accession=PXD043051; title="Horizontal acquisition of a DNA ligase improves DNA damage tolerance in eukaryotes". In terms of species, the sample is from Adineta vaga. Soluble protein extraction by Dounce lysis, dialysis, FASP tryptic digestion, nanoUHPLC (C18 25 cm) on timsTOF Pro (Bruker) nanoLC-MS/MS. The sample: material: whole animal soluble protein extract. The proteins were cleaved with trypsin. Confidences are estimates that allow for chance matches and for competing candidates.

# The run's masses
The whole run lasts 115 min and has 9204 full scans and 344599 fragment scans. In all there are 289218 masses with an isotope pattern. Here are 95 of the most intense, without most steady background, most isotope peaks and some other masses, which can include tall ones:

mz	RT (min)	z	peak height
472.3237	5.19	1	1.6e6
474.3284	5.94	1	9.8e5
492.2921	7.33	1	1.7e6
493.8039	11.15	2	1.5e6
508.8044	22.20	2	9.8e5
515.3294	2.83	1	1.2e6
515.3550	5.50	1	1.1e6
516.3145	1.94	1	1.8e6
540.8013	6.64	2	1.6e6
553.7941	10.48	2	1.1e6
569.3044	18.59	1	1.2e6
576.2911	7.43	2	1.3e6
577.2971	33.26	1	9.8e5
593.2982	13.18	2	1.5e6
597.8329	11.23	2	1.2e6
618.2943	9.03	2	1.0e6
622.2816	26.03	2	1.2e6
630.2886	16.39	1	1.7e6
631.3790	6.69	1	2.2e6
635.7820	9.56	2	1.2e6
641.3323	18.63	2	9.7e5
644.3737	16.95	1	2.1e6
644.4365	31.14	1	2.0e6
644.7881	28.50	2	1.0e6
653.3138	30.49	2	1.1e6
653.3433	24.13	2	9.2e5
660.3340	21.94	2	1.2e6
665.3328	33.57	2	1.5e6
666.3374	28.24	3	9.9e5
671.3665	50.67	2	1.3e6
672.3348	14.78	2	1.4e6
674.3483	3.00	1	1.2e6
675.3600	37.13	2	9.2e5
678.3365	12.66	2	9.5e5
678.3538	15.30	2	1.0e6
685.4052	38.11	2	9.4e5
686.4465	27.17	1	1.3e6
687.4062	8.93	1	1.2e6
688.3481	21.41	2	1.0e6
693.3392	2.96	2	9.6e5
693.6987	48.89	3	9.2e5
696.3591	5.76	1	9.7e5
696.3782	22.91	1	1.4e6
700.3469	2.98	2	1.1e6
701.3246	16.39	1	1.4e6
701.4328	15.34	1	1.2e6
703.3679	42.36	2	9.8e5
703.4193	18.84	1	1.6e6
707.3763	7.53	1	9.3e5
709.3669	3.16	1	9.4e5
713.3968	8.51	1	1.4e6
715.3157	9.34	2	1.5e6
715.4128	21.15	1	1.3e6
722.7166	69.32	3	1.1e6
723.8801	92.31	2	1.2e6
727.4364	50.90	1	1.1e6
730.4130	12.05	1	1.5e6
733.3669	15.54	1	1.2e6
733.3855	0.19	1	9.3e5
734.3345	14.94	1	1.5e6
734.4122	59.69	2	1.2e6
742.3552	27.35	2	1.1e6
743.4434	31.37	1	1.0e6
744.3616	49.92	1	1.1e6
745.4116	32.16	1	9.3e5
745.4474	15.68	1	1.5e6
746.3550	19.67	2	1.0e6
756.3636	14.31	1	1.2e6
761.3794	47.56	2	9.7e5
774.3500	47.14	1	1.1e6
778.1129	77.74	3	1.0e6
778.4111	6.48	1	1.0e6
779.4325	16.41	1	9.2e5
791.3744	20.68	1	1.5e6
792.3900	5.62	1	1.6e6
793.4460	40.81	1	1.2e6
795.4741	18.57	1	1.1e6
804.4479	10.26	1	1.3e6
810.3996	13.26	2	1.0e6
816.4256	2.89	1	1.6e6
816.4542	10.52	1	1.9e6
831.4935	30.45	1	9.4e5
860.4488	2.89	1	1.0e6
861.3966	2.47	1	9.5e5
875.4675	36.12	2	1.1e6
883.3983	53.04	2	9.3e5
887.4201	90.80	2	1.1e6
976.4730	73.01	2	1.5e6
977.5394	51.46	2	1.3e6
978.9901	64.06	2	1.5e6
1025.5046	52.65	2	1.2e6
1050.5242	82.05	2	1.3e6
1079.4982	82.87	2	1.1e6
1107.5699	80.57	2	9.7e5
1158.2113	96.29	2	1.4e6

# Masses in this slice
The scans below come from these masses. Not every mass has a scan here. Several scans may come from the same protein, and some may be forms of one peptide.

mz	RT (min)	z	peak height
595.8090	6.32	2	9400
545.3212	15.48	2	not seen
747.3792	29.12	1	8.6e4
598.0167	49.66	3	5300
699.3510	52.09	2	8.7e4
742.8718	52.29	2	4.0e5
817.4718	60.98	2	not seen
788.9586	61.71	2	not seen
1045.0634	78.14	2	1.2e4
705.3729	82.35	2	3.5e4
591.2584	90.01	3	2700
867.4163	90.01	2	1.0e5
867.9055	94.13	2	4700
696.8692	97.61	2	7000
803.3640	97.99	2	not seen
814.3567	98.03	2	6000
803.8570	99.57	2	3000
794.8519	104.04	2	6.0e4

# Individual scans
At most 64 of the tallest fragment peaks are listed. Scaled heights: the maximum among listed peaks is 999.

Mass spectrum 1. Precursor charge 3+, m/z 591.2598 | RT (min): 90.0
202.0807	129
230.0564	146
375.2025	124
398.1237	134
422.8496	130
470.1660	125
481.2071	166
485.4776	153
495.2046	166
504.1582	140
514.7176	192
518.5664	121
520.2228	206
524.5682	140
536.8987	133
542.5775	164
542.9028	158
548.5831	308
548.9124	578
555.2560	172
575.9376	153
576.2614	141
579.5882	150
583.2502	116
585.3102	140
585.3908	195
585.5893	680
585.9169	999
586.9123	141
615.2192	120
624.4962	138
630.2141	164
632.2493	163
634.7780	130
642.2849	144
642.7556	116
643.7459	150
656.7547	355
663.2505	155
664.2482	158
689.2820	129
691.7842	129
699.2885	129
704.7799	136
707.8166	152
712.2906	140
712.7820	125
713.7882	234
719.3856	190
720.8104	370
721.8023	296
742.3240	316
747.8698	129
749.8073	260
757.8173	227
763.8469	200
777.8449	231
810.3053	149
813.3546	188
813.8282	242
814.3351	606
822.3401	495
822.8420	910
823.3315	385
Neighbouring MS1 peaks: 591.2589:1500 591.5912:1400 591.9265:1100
Marked peaks: none
Best hit: no confident match

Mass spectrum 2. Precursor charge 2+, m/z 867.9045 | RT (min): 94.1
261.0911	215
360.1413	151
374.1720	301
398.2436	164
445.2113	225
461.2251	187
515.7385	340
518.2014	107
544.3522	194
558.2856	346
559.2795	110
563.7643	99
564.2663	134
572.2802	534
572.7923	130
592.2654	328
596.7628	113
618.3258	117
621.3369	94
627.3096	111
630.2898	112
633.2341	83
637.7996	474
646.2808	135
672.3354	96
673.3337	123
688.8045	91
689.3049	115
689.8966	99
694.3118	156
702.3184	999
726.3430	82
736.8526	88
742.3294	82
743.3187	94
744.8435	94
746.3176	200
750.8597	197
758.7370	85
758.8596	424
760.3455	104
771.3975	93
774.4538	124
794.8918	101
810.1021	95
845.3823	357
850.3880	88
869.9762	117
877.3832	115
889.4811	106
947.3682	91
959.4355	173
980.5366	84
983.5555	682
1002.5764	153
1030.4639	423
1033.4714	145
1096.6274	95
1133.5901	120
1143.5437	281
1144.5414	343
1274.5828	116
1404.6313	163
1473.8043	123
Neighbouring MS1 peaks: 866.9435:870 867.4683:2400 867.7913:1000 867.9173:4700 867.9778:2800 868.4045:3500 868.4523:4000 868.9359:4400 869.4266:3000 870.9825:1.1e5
Marked peaks: 702.3184 [b12^2]; 572.2802 [b10^2]; 637.7996 [b11^2]; 758.8596 [b13^2]; 1030.4639 [b9]; 845.3823 [b7]; 1144.5414 [b10 M+1]; 515.7385 [b9^2]; 592.2654 [y5]; 374.1720 [int(IME)]; 1143.5437 [b10]; 445.2113 [int(AIME)]; 261.0911 [int(ME)]; 746.3176 [b6]; 461.2251 [y4]; 959.4355 [b8]; 398.2436 [int(IVNA)]; 564.2663 [b10-NH3^2 M+1]; 1274.5828 [b11]; 518.2014 [b4]; 563.7643 [b10-NH3^2]; 633.2341 [b5]
Best hit: KC[+57.0215]N[+0.9840]NDIVNAIMELAE (0.50) / KC[+57.0215]NN[+0.9840]DIVNAIMELAE (0.50)
Localization is not certain.
Source protein: NAC-A/B domain-containing protein (EDS130_LOCUS32140, A0A814K839, Adineta ricciae)

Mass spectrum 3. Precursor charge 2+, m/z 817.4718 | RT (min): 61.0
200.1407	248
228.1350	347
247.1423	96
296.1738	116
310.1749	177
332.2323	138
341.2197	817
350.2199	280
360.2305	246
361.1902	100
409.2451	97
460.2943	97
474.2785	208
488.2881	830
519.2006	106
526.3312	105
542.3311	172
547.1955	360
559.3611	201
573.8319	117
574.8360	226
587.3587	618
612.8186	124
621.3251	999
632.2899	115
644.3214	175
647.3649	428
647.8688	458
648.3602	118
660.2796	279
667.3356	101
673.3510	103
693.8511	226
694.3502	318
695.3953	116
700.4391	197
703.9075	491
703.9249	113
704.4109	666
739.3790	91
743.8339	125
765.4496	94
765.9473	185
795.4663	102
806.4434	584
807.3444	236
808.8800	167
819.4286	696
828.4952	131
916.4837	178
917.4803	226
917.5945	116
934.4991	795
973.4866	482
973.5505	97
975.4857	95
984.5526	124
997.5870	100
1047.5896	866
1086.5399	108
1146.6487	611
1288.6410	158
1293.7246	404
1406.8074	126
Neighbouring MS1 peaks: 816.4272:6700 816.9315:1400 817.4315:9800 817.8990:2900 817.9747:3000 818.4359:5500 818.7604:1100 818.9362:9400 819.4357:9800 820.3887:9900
Marked peaks: 621.3251 [y5]; 1047.5896 [y8]; 488.2881 [b4]; 341.2197 [b3]; 934.4991 [y7]; 704.4109 [y11^2 M+1]; 587.3587 [b5]; 1146.6487 [y9]; 806.4434 [y6]; 703.9075 [y11^2]; 647.8688 [y10^2 M+1]; 647.3649 [y10^2]; 1293.7246 [y10]; 228.1350 [b2]; 200.1407 [a2]; 360.2305 [int(LFV)]; 917.4803 [y7-NH3]; 559.3611 [a5]; 700.4391 [b6]; 916.4837 [y7-H2O]; 310.1749 [y2]; 828.4952 [b7]; 1406.8074 [y11]; 573.8319 [y9^2]; 695.3953 [y11-NH3^2]; 409.2451 [y3]; 460.2943 [a4]; 247.1423 [int(FV)]
Best hit: NILFVIQK[+57.0215]PDVYK (0.75)
Source protein: NAC-A/B domain-containing protein (EDS130_LOCUS32140, A0A814K839, Adineta ricciae), if the peptide is right

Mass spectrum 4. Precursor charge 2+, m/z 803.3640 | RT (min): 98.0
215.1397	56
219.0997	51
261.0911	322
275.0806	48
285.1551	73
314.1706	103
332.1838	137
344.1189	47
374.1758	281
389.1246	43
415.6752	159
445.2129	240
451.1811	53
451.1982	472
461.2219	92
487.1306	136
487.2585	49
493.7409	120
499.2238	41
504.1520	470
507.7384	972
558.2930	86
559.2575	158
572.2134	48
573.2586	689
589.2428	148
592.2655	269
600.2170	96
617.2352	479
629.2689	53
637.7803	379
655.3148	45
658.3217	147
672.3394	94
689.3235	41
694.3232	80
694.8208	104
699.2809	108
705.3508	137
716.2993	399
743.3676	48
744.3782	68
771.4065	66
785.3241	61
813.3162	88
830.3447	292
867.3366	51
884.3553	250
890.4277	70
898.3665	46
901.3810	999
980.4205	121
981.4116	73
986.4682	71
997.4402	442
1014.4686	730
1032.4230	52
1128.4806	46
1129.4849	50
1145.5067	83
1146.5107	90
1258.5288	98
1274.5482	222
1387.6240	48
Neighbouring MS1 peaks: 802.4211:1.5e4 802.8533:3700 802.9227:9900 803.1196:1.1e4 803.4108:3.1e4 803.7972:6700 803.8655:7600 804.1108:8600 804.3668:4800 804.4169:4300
Marked peaks: 901.3810 [b8]; 1014.4686 [b9]; 617.2352 [b5]; 504.1520 [b4]; 997.4402 [b9-NH3]; 716.2993 [b6]; 261.0911 [int(ME)]; 830.3447 [b7]; 374.1758 [int(IME)]; 592.2655 [y5]; 884.3553 [b8-NH3]; 445.2129 [int(AIME)]; 1274.5482 [b11]; 589.2428 [a5]; 332.1838 [y3]; 705.3508 [y6]; 487.1306 [b4-NH3]; 699.2809 [b6-NH3]; 314.1706 [y3-H2O]; 600.2170 [b5-NH3]; 461.2219 [y4]; 1146.5107 [b10 M+1]; 813.3162 [b7-NH3]; 1145.5067 [b10]; 285.1551 [int(VNA)]; 986.4682 [a9]; 890.4277 [y8]; 219.0997 [y2]; 1129.4849 [b10-NH3 M+1]; 487.2585 [int(IMEL)]; 275.0806 [b2]; 1387.6240 [b12]; 344.1189 [int(NND)]; 1128.4806 [b10-NH3]; 389.1246 [b3]
Best hit: C[+57.0215]NNDIVNAIMELAE (0.99)
Source protein: NAC-A/B domain-containing protein (EDS130_LOCUS32140, A0A814K839, Adineta ricciae)

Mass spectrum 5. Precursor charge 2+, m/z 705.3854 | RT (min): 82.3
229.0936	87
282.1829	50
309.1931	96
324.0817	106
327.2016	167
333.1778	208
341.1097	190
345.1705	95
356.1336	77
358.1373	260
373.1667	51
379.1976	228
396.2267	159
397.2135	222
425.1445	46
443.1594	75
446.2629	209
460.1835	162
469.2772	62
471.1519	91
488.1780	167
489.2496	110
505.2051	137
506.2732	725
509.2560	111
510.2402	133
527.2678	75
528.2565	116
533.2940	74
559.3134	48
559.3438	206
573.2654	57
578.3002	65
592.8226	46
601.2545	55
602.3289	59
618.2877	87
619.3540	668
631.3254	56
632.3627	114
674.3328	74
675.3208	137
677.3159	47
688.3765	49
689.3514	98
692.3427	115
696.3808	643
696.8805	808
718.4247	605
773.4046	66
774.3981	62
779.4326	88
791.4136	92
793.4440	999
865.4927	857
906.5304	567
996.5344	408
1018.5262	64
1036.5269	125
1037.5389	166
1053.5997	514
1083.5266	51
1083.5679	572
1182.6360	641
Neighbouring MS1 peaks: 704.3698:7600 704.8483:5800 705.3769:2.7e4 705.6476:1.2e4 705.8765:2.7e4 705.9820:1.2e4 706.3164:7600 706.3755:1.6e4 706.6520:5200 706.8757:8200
Marked peaks: 865.4927 [y7]; 696.8805 [prec-H2O^2 M+1]; 506.2732 [y4]; 619.3540 [y5]; 696.3808 [prec-H2O^2]; 1182.6360 [y10]; 718.4247 [y6]; 1083.5679 [y9]; 996.5344 [y8]; 397.2135 [b4-NH3]; 327.2016 [b3]; 396.2267 [b4-H2O]; 675.3208 [b6-NH3]; 692.3427 [b6]; 489.2496 [y4-NH3]; 309.1931 [b3-H2O]; 791.4136 [b7]; 527.2678 [b5-H2O]; 674.3328 [b6-H2O]; 773.4046 [b7-H2O]; 602.3289 [y5-NH3]
Best hit: QVVSMFVLPSFR (0.99)
Source protein: Uncharacterized protein (EDS130_LOCUS39966, A0A814C8A4, Adineta ricciae)

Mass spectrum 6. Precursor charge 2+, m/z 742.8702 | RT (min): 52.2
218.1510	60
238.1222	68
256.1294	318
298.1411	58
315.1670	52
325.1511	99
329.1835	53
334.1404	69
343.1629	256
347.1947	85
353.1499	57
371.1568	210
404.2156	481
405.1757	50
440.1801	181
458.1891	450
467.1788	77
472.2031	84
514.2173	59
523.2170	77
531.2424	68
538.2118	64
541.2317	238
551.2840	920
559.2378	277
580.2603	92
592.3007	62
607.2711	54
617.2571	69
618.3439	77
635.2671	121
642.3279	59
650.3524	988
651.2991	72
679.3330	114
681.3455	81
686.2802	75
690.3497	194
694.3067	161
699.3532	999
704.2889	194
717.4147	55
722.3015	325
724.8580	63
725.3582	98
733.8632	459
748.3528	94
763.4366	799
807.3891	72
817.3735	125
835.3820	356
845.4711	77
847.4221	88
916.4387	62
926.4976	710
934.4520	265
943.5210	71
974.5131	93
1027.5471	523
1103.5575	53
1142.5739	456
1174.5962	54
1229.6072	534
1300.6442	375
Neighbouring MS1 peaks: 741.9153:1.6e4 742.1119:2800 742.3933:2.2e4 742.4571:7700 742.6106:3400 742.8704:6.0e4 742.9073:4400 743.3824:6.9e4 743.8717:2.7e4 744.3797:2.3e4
Marked peaks: 699.3532 [y13^2]; 650.3524 [y6]; 551.2840 [y5]; 763.4366 [y7]; 926.4976 [y8]; 1229.6072 [y11]; 1027.5471 [y9]; 404.2156 [y4]; 733.8632 [prec-H2O^2]; 1142.5739 [y10]; 458.1891 [b5]; 1300.6442 [y12]; 835.3820 [b8]; 722.3015 [b7]; 256.1294 [b3]; 559.2378 [b6]; 934.4520 [b9]; 343.1629 [b4]; 541.2317 [b6-H2O]; 371.1568 [int(PASD)]; 704.2889 [b7-H2O]; 690.3497 [y13-H2O^2]; 440.1801 [b5-H2O]; 694.3067 [a7]; 817.3735 [b8-H2O]; 635.2671 [int(PASDTY)]; 325.1511 [b4-H2O]; 347.1947 [y3]; 472.2031 [int(PASDT)]; 467.1788 [int(SDTY)]; 807.3891 [a8]; 334.1404 [int(FGE)]; 238.1222 [b3-H2O]; 531.2424 [a6]; 916.4387 [b9-H2O]; 218.1510 [y2]; 329.1835 [y3-H2O]; 315.1670 [a4]; 405.1757 [int(FGEA)]
Best hit: SPASDTYIVFGEAK (0.99)
Source protein: NAC-A/B domain-containing protein (EDS130_LOCUS32140, A0A814K839, Adineta ricciae)

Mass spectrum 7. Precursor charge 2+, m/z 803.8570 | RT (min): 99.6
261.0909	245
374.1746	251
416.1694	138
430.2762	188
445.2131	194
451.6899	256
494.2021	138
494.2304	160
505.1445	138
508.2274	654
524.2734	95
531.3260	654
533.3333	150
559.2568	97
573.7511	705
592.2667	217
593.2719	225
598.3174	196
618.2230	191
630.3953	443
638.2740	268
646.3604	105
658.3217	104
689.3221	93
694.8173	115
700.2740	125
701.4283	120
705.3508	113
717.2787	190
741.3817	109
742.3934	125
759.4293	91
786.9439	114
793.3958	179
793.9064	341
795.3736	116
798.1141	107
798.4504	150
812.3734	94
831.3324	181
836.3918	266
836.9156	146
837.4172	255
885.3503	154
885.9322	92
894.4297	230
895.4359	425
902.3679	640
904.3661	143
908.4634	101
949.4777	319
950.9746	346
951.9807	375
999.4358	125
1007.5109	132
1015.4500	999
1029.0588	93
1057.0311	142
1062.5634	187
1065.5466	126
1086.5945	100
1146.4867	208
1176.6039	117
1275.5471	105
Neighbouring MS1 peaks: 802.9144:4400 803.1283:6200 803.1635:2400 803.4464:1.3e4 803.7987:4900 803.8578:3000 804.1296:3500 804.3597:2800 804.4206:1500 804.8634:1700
Against scan 4, the neutral mass is about 0.99 Da heavier. The peaks in common include that scan's y5 and y6. Moved by the same mass: that scan's b4 to 505.1445, b5 to 618.2230, b6 to 717.2787, b7 to 831.3324, b8 to 902.3679.
Marked peaks: 1015.4500 [b9]; 902.3679 [b8]; 374.1746 [int(IME)]; 592.2667 [y5]; 1146.4867 [b10]; 445.2131 [int(AIME)]; 618.2230 [b5]; 717.2787 [b6]; 831.3324 [b7]; 885.3503 [b8-NH3]; 505.1445 [b4]; 700.2740 [b6-NH3]; 705.3508 [y6]; 1275.5471 [b11]
Best hit: C[+57.0215]N[+0.9840]NDIVNAIMELAE (0.50) / C[+57.0215]NN[+0.9840]DIVNAIMELAE (0.45)
Localization is not certain.
Source protein: NAC-A/B domain-containing protein (EDS130_LOCUS32140, A0A814K839, Adineta ricciae)

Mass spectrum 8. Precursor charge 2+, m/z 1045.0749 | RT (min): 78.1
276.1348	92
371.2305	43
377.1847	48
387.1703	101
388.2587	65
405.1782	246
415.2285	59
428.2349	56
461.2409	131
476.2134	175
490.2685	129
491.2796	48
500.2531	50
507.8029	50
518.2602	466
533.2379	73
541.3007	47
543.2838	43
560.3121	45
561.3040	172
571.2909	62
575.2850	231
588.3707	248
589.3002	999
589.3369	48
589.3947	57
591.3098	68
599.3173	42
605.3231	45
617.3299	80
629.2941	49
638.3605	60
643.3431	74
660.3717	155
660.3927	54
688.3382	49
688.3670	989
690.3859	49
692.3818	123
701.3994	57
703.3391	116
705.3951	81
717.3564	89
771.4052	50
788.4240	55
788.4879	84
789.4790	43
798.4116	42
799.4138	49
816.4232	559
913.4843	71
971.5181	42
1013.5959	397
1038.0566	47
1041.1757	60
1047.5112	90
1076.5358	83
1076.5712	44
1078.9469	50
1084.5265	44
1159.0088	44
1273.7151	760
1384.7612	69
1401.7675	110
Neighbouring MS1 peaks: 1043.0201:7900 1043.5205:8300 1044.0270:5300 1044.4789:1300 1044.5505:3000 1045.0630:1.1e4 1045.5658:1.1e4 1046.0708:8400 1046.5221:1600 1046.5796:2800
Marked peaks: 589.3002 [b6]; 688.3670 [b7]; 1273.7151 [y11]; 816.4232 [b8]; 518.2602 [b5]; 1013.5959 [y9]; 405.1782 [b4]; 561.3040 [a6]; 660.3717 [a7]; 461.2409 [int(AFEI)]; 490.2685 [a5]; 692.3818 [y12-H2O^2]; 1401.7675 [y12]; 387.1703 [b4-H2O]; 276.1348 [b3]; 1076.5358 [b10]; 913.4843 [b9]; 571.2909 [b6-H2O]; 500.2531 [b5-H2O]; 799.4138 [b8-NH3]; 377.1847 [a4]; 798.4116 [b8-H2O]
Best hit: GAFEIAVQPYPQT[-18.0106]MSVKLK (0.20) / GAFEIAVQPYPQTMS[-18.0106]VKLK (0.15)
Localization is not certain.
Source protein: Uncharacterized protein (EDS130_LOCUS39966, A0A814C8A4, Adineta ricciae), if the peptide is right

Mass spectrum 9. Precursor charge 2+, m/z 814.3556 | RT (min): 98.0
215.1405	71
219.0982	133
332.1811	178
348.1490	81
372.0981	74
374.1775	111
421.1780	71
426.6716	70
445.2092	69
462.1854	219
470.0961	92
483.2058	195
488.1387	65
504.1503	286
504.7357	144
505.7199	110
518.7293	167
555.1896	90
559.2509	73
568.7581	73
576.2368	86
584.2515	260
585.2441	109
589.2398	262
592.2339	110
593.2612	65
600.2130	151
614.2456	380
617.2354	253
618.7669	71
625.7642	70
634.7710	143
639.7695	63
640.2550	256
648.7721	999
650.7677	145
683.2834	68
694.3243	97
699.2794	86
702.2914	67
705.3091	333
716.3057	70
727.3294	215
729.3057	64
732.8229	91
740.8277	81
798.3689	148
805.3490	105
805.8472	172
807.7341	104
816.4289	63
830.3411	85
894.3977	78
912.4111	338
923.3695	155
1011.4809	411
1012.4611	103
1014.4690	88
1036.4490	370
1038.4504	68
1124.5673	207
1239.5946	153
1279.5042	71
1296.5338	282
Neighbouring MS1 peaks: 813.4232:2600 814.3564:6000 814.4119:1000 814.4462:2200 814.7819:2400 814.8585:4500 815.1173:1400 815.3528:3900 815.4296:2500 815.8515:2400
Compared with scan 4, the neutral mass is about 21.98 Da heavier. Recurring here: scan 4's b4, b5, b6, b7, b9, y2 and y3. Moved by the same mass: scan 4's b11 to 1296.5338, y4 to 483.2058, y5 to 614.2456, y6 to 727.3294, y8 to 912.4111.
Marked peaks: 1011.4809 [y9]; 614.2456 [y5]; 912.4111 [y8]; 504.1503 [b4]; 1296.5338 [b11]; 589.2398 [a5]; 617.2354 [b5]; 727.3294 [y6]; 1124.5673 [y10]; 483.2058 [y4]; 332.1811 [y3]; 805.8472 [prec-NH3^2]; 1239.5946 [y11]; 600.2130 [b5-NH3]; 798.3689 [y7]; 219.0982 [y2]; 805.3490 [prec-H2O^2]; 1014.4690 [b9]; 699.2794 [b6-NH3]; 830.3411 [b7]; 894.3977 [y8-H2O]; 372.0981 [b3-NH3]; 1279.5042 [b11-NH3]; 716.3057 [b6]
Best hit: C[+57.0215]NNDIVNAIMELAE plus a sodium ion in place of a proton (+21.982 Da), site not determined (0.90)
Source protein: NAC-A/B domain-containing protein (EDS130_LOCUS32140, A0A814K839, Adineta ricciae)

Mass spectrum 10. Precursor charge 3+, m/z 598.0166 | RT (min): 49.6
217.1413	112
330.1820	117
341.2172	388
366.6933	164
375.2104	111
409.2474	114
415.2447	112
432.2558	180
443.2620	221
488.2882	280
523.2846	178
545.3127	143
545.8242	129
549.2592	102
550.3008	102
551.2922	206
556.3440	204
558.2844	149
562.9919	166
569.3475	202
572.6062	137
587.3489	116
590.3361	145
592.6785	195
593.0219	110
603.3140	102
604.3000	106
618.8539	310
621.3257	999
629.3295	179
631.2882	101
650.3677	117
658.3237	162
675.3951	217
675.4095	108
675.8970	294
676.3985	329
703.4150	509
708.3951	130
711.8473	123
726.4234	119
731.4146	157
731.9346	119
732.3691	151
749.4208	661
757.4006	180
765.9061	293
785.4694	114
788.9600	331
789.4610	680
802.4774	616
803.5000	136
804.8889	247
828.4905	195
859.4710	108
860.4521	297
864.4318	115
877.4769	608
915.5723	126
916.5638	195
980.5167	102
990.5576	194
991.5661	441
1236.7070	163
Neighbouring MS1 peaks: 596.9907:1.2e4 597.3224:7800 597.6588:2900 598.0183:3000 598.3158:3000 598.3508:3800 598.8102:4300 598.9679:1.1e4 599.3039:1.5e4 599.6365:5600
Marked peaks: 621.3257 [y5]; 749.4208 [y6]; 802.4774 [b7]; 877.4769 [y7]; 703.4150 [b6]; 341.2172 [int(NIL)]; 788.9600 [y13^2]; 676.3985 [y11^2 M+2]; 618.8539 [y10^2]; 860.4521 [y7-NH3]; 675.8970 [y11^2 M+1]; 488.2882 [int(NILF)]; 443.2620 [b4]; 675.3951 [y11^2]; 556.3440 [b5]; 990.5576 [y8]; 366.6933 [y6-NH3^2]; 1236.7070 [y10]; 731.4146 [y6-H2O]; 545.3127 [y9^2]; 915.5723 [b8]; 731.9346 [y12^2]; 330.1820 [b3]; 409.2474 [y3]; 785.4694 [b7-NH3]; 375.2104 [y6^2]; 859.4710 [y7-H2O]; 604.3000 [y5-NH3]; 603.3140 [y5-H2O]
Best hit: SKNILFVIQKPDVYK (0.99)
Source protein: NAC-A/B domain-containing protein (EDS130_LOCUS32140, A0A814K839, Adineta ricciae)

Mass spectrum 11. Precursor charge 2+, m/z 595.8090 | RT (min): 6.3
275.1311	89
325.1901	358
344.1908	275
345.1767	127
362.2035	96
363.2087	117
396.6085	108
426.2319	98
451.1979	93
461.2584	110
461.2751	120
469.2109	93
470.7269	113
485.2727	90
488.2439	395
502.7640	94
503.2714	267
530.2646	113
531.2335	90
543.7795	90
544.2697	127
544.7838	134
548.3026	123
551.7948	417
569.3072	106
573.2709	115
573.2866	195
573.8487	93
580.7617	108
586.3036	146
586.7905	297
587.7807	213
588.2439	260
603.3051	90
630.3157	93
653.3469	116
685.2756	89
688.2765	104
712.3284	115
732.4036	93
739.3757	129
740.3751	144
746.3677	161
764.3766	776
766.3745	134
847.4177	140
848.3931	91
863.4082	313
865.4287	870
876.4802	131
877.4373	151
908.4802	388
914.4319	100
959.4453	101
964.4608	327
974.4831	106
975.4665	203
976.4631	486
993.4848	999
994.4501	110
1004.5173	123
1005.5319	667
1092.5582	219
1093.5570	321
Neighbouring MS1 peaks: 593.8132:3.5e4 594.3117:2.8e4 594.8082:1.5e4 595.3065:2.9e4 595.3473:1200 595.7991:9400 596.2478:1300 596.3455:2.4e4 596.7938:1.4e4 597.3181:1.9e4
Marked peaks: 993.4848 [y9]; 865.4287 [y8]; 764.3766 [y7]; 976.4631 [y9-NH3]; 488.2439 [y9-H2O^2]; 325.1901 [b3]; 1093.5570 [y10 M+1]; 586.7905 [prec-NH3^2]; 344.1908 [y3-H2O]; 1092.5582 [y10]; 975.4665 [y9-H2O]; 746.3677 [y7-H2O]; 586.3036 [prec-H2O^2]; 847.4177 [y8-H2O]; 345.1767 [y3-NH3]; 548.3026 [y5]; 461.2751 [y4]; 426.2319 [b4]; 362.2035 [y3]; 848.3931 [y8-NH3]
Best hit: PVQTSESVQSK selected as M+1 (0.99)
Source protein: NAC-A/B domain-containing protein (EDS130_LOCUS32140, A0A814K839, Adineta ricciae)

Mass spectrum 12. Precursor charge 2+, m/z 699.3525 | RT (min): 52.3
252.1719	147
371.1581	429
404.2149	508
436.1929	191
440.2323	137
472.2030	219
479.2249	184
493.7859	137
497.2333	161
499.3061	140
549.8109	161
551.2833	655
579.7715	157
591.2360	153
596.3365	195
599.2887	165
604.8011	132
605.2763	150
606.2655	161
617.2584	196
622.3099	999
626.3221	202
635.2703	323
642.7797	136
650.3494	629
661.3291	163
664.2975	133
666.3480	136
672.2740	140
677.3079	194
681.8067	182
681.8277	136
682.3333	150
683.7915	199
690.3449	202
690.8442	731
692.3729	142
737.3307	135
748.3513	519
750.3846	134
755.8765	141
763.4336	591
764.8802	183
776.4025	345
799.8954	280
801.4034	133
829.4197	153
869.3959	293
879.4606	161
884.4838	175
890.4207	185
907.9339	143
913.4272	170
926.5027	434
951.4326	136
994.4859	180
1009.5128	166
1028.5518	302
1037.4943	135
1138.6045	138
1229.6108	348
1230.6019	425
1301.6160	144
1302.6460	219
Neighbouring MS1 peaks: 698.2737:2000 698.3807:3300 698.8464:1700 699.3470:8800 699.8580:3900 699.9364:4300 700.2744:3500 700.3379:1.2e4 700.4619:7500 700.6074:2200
Compared with scan 6, the neutral mass is about 87.04 Da lighter. The peaks in common include scan 6's y4, y5, y6, y7, y8 and y11. Shifted by that mass: that scan's b5 to 371.1581 (b4 here), b6 to 472.2030 (b5 here), b7 to 635.2703 (b6 here), b8 to 748.3513 (b7 here).
Marked peaks: 690.8442 [prec-NH3^2]; 551.2833 [y5]; 650.3494 [y6]; 763.4336 [y7]; 748.3513 [b7]; 404.2149 [y4]; 926.5027 [y8]; 371.1581 [b4]; 1229.6108 [y11]; 635.2703 [b6]; 472.2030 [b5]; 690.3449 [prec-H2O^2]; 617.2584 [b6-H2O]; 994.4859 [b9]; 829.4197 [b8-H2O]
Best hit: PASDTYIVFGEAK (0.99)
Source protein: NAC-A/B domain-containing protein (EDS130_LOCUS32140, A0A814K839, Adineta ricciae)

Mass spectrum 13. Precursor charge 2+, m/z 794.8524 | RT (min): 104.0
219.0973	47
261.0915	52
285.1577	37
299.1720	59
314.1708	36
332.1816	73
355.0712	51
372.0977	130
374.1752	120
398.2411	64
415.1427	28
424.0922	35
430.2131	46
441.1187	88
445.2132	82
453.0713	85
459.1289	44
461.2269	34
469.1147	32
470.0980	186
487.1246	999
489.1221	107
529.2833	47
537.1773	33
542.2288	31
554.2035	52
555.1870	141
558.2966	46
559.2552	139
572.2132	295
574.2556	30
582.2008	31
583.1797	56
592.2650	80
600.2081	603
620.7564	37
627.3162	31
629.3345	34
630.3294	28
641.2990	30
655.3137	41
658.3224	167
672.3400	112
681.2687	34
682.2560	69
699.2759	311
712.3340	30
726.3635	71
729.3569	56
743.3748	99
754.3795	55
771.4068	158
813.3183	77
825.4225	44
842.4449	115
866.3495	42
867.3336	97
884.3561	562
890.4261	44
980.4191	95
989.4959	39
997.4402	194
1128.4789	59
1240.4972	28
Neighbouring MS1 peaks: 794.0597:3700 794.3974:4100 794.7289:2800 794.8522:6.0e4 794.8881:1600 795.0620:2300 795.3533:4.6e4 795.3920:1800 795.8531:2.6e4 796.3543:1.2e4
Marked peaks: 487.1246 [b4]; 600.2081 [b5]; 884.3561 [b8]; 699.2759 [b6]; 572.2132 [a5]; 997.4402 [b9]; 470.0980 [b4-NH3]; 372.0977 [b3]; 374.1752 [int(IME)]; 867.3336 [b8-NH3]; 980.4191 [b9-NH3]; 445.2132 [int(AIME)]; 592.2650 [y5]; 813.3183 [b7]; 332.1816 [y3]; 682.2560 [b6-NH3]; 398.2411 [int(IVNA)]; 1128.4789 [b10]; 299.1720 [int(NAI)]; 583.1797 [b5-NH3]; 261.0915 [int(ME)]; 355.0712 [b3-NH3]; 219.0973 [y2]; 430.2131 [int(NAIM)]; 890.4261 [y8]; 459.1289 [a4]; 866.3495 [b8-H2O]; 989.4959 [y9]; 285.1577 [int(VNA)]; 314.1708 [y3-H2O]; 461.2269 [y4]; 681.2687 [b6-H2O]; 469.1147 [b4-H2O]; 582.2008 [b5-H2O]; 574.2556 [y5-H2O]; 1240.4972 [b11-NH3]
Best hit: C[+57.0215]N[-17.0265]NDIVNAIMELAE (0.35) / C[+57.0215]NN[-17.0265]DIVNAIMELAE (0.35)
Localization is not certain.
Source protein: NAC-A/B domain-containing protein (EDS130_LOCUS32140, A0A814K839, Adineta ricciae), if the peptide is right

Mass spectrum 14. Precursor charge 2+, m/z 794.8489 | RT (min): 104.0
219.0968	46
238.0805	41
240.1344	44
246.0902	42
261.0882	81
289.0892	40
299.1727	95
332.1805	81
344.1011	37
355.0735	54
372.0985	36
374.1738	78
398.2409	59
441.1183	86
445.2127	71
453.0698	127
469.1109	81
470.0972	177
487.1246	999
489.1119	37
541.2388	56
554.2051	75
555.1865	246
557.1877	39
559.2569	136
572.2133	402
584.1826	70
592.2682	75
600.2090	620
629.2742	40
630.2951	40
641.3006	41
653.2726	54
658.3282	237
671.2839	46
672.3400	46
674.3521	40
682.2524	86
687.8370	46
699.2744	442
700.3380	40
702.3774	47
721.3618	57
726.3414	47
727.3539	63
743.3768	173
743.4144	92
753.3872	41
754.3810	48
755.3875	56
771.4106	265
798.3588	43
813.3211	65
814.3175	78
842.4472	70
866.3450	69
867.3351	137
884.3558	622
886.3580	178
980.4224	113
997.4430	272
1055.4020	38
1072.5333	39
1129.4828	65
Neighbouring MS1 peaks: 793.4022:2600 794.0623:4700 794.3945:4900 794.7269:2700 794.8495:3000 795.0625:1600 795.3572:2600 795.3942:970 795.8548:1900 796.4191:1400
Marked peaks: 487.1246 [b4]; 884.3558 [b8]; 600.2090 [b5]; 699.2744 [b6]; 572.2133 [a5]; 997.4430 [b9]; 470.0972 [b4-NH3]; 867.3351 [b8-NH3]; 980.4224 [b9-NH3]; 299.1727 [int(NAI)]; 682.2524 [b6-NH3]; 332.1805 [y3]; 261.0882 [int(ME)]; 469.1109 [b4-H2O]; 374.1738 [int(IME)]; 592.2682 [y5]; 445.2127 [int(AIME)]; 866.3450 [b8-H2O]; 813.3211 [b7]; 398.2409 [int(IVNA)]; 355.0735 [b3-NH3]; 671.2839 [a6]; 219.0968 [y2]; 344.1011 [a3]; 372.0985 [b3]
Best hit: C[+57.0215]N[-17.0265]NDIVNAIMELAE (0.35) / C[+57.0215]NN[-17.0265]DIVNAIMELAE (0.35)
Localization is not certain.
Source protein: NAC-A/B domain-containing protein (EDS130_LOCUS32140, A0A814K839, Adineta ricciae), if the peptide is right

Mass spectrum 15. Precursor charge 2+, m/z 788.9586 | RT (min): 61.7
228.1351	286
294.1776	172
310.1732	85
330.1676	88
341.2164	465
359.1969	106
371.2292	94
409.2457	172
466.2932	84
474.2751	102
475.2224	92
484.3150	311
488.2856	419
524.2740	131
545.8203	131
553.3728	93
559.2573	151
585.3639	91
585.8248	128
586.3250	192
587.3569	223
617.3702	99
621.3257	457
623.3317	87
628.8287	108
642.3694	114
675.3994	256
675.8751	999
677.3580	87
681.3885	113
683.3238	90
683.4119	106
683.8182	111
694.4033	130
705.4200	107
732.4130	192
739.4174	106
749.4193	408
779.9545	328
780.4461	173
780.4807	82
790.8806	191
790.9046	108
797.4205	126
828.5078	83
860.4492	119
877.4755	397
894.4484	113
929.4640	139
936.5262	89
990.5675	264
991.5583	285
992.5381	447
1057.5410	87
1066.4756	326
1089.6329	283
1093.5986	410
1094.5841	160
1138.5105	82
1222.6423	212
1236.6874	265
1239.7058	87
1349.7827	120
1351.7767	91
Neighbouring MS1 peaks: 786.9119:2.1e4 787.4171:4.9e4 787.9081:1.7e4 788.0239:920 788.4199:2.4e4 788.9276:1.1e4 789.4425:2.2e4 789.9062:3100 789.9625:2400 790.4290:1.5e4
Relative to scan 10, the neutral mass is about 215.13 Da lighter. The peaks in common include scan 10's y3, y5, y6, y7, y8, y10 and y11^2. Moved by the same mass: scan 10's b4 to 228.1351 (b2 here), b5 to 341.2164 (b3 here), b6 to 488.2856 (b4 here), b7 to 587.3569 (b5 here).
Marked peaks: 341.2164 [b3]; 621.3257 [y5]; 488.2856 [b4]; 749.4193 [y6]; 877.4755 [y7]; 779.9545 [prec-H2O^2]; 228.1351 [b2]; 1089.6329 [y9]; 1236.6874 [y10]; 990.5675 [y8]; 675.3994 [y11^2]; 587.3569 [b5]; 780.4461 [prec-NH3^2]; 409.2457 [y3]; 524.2740 [y4]; 1349.7827 [y11]; 860.4492 [y7-NH3]; 683.4119 [b6-NH3]; 475.2224 [int(PDVY)]; 310.1732 [y2]; 828.5078 [b7]
Best hit: NILFVIQKPDVYK (0.99)
Source protein: NAC-A/B domain-containing protein (EDS130_LOCUS32140, A0A814K839, Adineta ricciae)

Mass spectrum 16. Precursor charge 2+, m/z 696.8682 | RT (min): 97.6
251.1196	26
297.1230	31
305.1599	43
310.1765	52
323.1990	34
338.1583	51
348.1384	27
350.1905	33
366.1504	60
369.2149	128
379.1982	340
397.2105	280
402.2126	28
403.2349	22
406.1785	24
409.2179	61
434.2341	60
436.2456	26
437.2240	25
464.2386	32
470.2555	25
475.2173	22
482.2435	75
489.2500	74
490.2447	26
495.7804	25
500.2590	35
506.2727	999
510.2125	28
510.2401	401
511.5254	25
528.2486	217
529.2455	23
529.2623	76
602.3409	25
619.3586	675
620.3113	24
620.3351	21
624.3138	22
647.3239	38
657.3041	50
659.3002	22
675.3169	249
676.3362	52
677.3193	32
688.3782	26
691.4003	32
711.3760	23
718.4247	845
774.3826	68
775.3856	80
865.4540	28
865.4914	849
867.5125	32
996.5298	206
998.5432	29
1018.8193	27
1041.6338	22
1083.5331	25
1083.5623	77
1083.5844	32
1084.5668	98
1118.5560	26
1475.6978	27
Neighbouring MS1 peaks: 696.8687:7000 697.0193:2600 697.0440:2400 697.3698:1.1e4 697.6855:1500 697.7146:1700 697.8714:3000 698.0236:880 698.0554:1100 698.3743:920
Compared with scan 5, the neutral mass is about 17.03 Da lighter. Recurring here: scan 5's y4, y5, y6, y7, y8 and y9. Shifted by that mass: scan 5's b6 to 675.3169, b7 to 774.3826.
Marked peaks: 506.2727 [y4]; 865.4914 [y7]; 718.4247 [y6]; 619.3586 [y5]; 510.2401 [b5-H2O]; 379.1982 [b4-H2O]; 397.2105 [b4]; 675.3169 [b6]; 528.2486 [b5]; 996.5298 [y8]; 369.2149 [a4]; 1084.5668 [y9 M+1]; 1083.5623 [y9]; 489.2500 [y4-NH3]; 774.3826 [b7]; 409.2179 [y3]; 366.1504 [int(SMF)]; 310.1765 [b3]; 657.3041 [b6-H2O]; 305.1599 [y2-NH3]; 647.3239 [a6]; 348.1384 [int(SMF-H2O)]
Best hit: [-17.0265]-QVVSMFVLPSFR (0.99)
Source protein: Uncharacterized protein (EDS130_LOCUS39966, A0A814C8A4, Adineta ricciae)

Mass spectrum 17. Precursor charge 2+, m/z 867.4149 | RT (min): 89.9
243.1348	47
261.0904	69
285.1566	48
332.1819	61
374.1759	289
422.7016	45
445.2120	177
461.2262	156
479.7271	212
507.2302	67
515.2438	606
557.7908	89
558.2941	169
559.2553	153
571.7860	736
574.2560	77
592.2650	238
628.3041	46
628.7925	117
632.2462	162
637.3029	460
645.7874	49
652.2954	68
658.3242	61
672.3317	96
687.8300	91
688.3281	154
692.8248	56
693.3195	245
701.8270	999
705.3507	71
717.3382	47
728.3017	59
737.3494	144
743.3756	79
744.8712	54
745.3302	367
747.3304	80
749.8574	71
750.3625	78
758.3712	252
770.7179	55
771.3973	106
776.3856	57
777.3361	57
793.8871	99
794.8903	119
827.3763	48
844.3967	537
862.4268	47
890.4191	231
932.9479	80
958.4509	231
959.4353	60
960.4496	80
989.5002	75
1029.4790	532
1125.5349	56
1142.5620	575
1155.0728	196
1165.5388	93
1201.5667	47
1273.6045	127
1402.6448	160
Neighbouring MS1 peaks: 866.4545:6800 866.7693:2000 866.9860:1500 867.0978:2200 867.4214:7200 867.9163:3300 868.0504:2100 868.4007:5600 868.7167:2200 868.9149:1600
Against scan 4, this peptide measures about 128.10 Da heavier. Shared peaks include scan 4's y3, y4, y5 and y6. Shifted by that mass: scan 4's b4 to 632.2462 (b5 here), b5 to 745.3302 (b6 here), b6 to 844.3967 (b7 here), b7 to 958.4509 (b8 here), b8 to 1029.4790 (b9 here).
Marked peaks: 701.8270 [b12^2]; 571.7860 [b10^2]; 515.2438 [b9^2]; 1142.5620 [b10]; 844.3967 [b7]; 1029.4790 [b9]; 637.3029 [b11^2]; 745.3302 [b6]; 374.1759 [int(IME)]; 758.3712 [b13^2]; 693.3195 [b12-NH3^2]; 592.2650 [y5]; 958.4509 [b8]; 479.7271 [b8^2]; 445.2120 [int(AIME)]; 632.2462 [b5]; 1402.6448 [b12]; 461.2262 [y4]; 1273.6045 [b11]; 628.7925 [b11-NH3^2]; 793.8871 [b14^2]; 750.3625 [b13-NH3^2 M+1]; 574.2560 [y5-H2O]; 989.5002 [y9]; 749.8574 [b13-NH3^2]; 705.3507 [y6]; 261.0904 [int(ME)]; 332.1819 [y3]; 728.3017 [b6-NH3]; 776.3856 [y7]; 692.8248 [b12-H2O^2]; 1125.5349 [b10-NH3]; 285.1566 [int(VNA)]; 827.3763 [b7-NH3]; 243.1348 [int(EL)]; 717.3382 [a6]; 628.3041 [b11-H2O^2]; 422.7016 [b7^2]
Best hit: KC[+57.0215]NNDIVNAIMELAE (0.99)
Source protein: NAC-A/B domain-containing protein (EDS130_LOCUS32140, A0A814K839, Adineta ricciae)

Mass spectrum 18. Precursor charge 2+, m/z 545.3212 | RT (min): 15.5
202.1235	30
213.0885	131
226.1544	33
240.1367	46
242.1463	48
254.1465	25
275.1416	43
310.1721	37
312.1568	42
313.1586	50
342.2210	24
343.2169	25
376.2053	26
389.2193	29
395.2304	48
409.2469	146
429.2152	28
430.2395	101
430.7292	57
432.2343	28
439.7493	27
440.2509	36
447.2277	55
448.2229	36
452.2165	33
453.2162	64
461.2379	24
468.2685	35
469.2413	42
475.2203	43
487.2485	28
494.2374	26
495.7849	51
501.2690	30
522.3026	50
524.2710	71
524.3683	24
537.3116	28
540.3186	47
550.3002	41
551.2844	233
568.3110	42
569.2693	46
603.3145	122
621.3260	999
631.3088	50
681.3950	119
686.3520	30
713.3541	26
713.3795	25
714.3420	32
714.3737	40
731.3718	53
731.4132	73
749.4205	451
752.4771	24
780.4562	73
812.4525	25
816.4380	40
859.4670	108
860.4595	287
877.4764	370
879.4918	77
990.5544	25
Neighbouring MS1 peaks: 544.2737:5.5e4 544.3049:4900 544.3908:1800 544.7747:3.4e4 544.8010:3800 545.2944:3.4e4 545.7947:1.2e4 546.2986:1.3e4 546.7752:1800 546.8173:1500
Against scan 15, the neutral mass is about 487.27 Da lighter. The peaks in common include that scan's y2, y3, y4, y5, y6, y7 and y8.
Marked peaks: 621.3260 [y5]; 749.4205 [y6]; 877.4764 [y7]; 860.4595 [y7-NH3]; 409.2469 [y3]; 213.0885 [int(PD)]; 603.3145 [y5-H2O]; 681.3950 [b6]; 859.4670 [y7-H2O]; 430.2395 [y7-H2O^2]; 731.4132 [y6-H2O]; 780.4562 [b7]; 524.2710 [y4]; 430.7292 [y7-NH3^2]; 495.7849 [y8^2]; 475.2203 [int(PDVY)]; 469.2413 [int(QKPD)]; 312.1568 [int(PDV)]; 310.1721 [y2]; 440.2509 [int(KPDV)]; 226.1544 [b4-H2O^2]; 990.5544 [y8]
Best hit: VIQKPDVYK (0.99)
Source protein: NAC-A/B domain-containing protein (EDS130_LOCUS32140, A0A814K839, Adineta ricciae)

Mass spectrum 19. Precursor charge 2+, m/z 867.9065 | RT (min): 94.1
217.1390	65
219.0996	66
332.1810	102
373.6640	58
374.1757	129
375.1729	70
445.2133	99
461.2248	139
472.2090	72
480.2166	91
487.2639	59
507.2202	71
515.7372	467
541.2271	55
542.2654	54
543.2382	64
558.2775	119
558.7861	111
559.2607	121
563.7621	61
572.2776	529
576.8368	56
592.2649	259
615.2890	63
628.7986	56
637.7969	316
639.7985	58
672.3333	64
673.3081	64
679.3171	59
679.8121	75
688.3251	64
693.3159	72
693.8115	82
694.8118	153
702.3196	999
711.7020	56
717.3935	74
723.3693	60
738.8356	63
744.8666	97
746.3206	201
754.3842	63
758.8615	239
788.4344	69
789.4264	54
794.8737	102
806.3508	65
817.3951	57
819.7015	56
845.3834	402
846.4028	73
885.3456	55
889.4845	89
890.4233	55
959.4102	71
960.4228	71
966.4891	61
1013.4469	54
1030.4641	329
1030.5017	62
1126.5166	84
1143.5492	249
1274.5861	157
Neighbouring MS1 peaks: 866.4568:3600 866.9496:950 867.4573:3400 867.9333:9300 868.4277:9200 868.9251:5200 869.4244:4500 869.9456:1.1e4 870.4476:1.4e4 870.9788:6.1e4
Relative to scan 17, this peptide measures about 0.98 Da heavier. The peaks in common include scan 17's y3, y4 and y5. Shifted by that mass, divided by the ion's charge: scan 17's b6 to 746.3206, b7 to 845.3834, b8^2 to 480.2166, b9 to 1030.4641, b9^2 to 515.7372.
Marked peaks: 702.3196 [b12^2]; 572.2776 [b10^2]; 515.7372 [b9^2]; 845.3834 [b7]; 1030.4641 [b9]; 637.7969 [b11^2]; 592.2649 [y5]; 1143.5492 [b10]; 758.8615 [b13^2]; 746.3206 [b6]; 1274.5861 [b11]; 461.2248 [y4]; 374.1757 [int(IME)]; 332.1810 [y3]; 445.2133 [int(AIME)]; 480.2166 [b8^2]; 1126.5166 [b10-NH3]; 693.8115 [b12-NH3^2]; 693.3159 [b12-H2O^2]; 507.2202 [b9-NH3^2]; 219.0996 [y2]; 563.7621 [b10-NH3^2]; 628.7986 [b11-H2O^2]; 890.4233 [y8]
Best hit: KC[+57.0215]N[+0.9840]NDIVNAIMELAE (0.50) / KC[+57.0215]NN[+0.9840]DIVNAIMELAE (0.45)
Localization is not certain.
Source protein: NAC-A/B domain-containing protein (EDS130_LOCUS32140, A0A814K839, Adineta ricciae)

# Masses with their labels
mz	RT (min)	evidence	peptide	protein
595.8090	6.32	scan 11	PVQTSESVQSK selected as M+1	NAC-A/B domain-containing protein (A0A814K839)
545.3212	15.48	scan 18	VIQKPDVYK	NAC-A/B domain-containing protein (A0A814K839)
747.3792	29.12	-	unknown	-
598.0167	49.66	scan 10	SKNILFVIQKPDVYK	NAC-A/B domain-containing protein (A0A814K839)
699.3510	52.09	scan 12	PASDTYIVFGEAK	NAC-A/B domain-containing protein (A0A814K839)
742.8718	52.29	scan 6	SPASDTYIVFGEAK	NAC-A/B domain-containing protein (A0A814K839)
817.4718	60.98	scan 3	NILFVIQK[+57.0215]PDVYK (uncertain)	NAC-A/B domain-containing protein (A0A814K839), if the peptide is right
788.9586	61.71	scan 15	NILFVIQKPDVYK	NAC-A/B domain-containing protein (A0A814K839)
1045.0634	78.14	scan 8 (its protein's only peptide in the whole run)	GAFEIAVQPYPQT[-18.0106]MSVKLK (only a guess)	Uncharacterized protein (A0A814C8A4), if the peptide is right (rests on one peptide)
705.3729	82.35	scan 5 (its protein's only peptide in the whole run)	QVVSMFVLPSFR	Uncharacterized protein (A0A814C8A4) (rests on one peptide)
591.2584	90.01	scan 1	unknown	-
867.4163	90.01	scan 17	KC[+57.0215]NNDIVNAIMELAE	NAC-A/B domain-containing protein (A0A814K839)
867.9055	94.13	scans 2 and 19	KC[+57.0215]N[+0.9840]NDIVNAIMELAE (site uncertain)	NAC-A/B domain-containing protein (A0A814K839)
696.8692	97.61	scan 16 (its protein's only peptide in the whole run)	[-17.0265]-QVVSMFVLPSFR	Uncharacterized protein (A0A814C8A4) (rests on one peptide)
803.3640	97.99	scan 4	C[+57.0215]NNDIVNAIMELAE	NAC-A/B domain-containing protein (A0A814K839)
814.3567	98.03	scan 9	C[+57.0215]NNDIVNAIMELAE with a sodium ion in place of a proton (+21.982 Da); the site is not settled	NAC-A/B domain-containing protein (A0A814K839)
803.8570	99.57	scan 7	C[+57.0215]N[+0.9840]NDIVNAIMELAE (site uncertain)	NAC-A/B domain-containing protein (A0A814K839)
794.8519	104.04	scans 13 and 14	C[+57.0215]N[-17.0265]NDIVNAIMELAE (only a guess)	NAC-A/B domain-containing protein (A0A814K839), if the peptide is right

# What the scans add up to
- Scans 2, 4, 6, 7, 9, 10, 11, 12, 15, 17, 18 and 19: 8 peptides of NAC-A/B domain-containing protein (EDS130_LOCUS32140, A0A814K839, Adineta ricciae). These scans cover residues 2-12, 99-127 and 222-236 of its 236 residues. Scans 3, 13 and 14 may belong here too.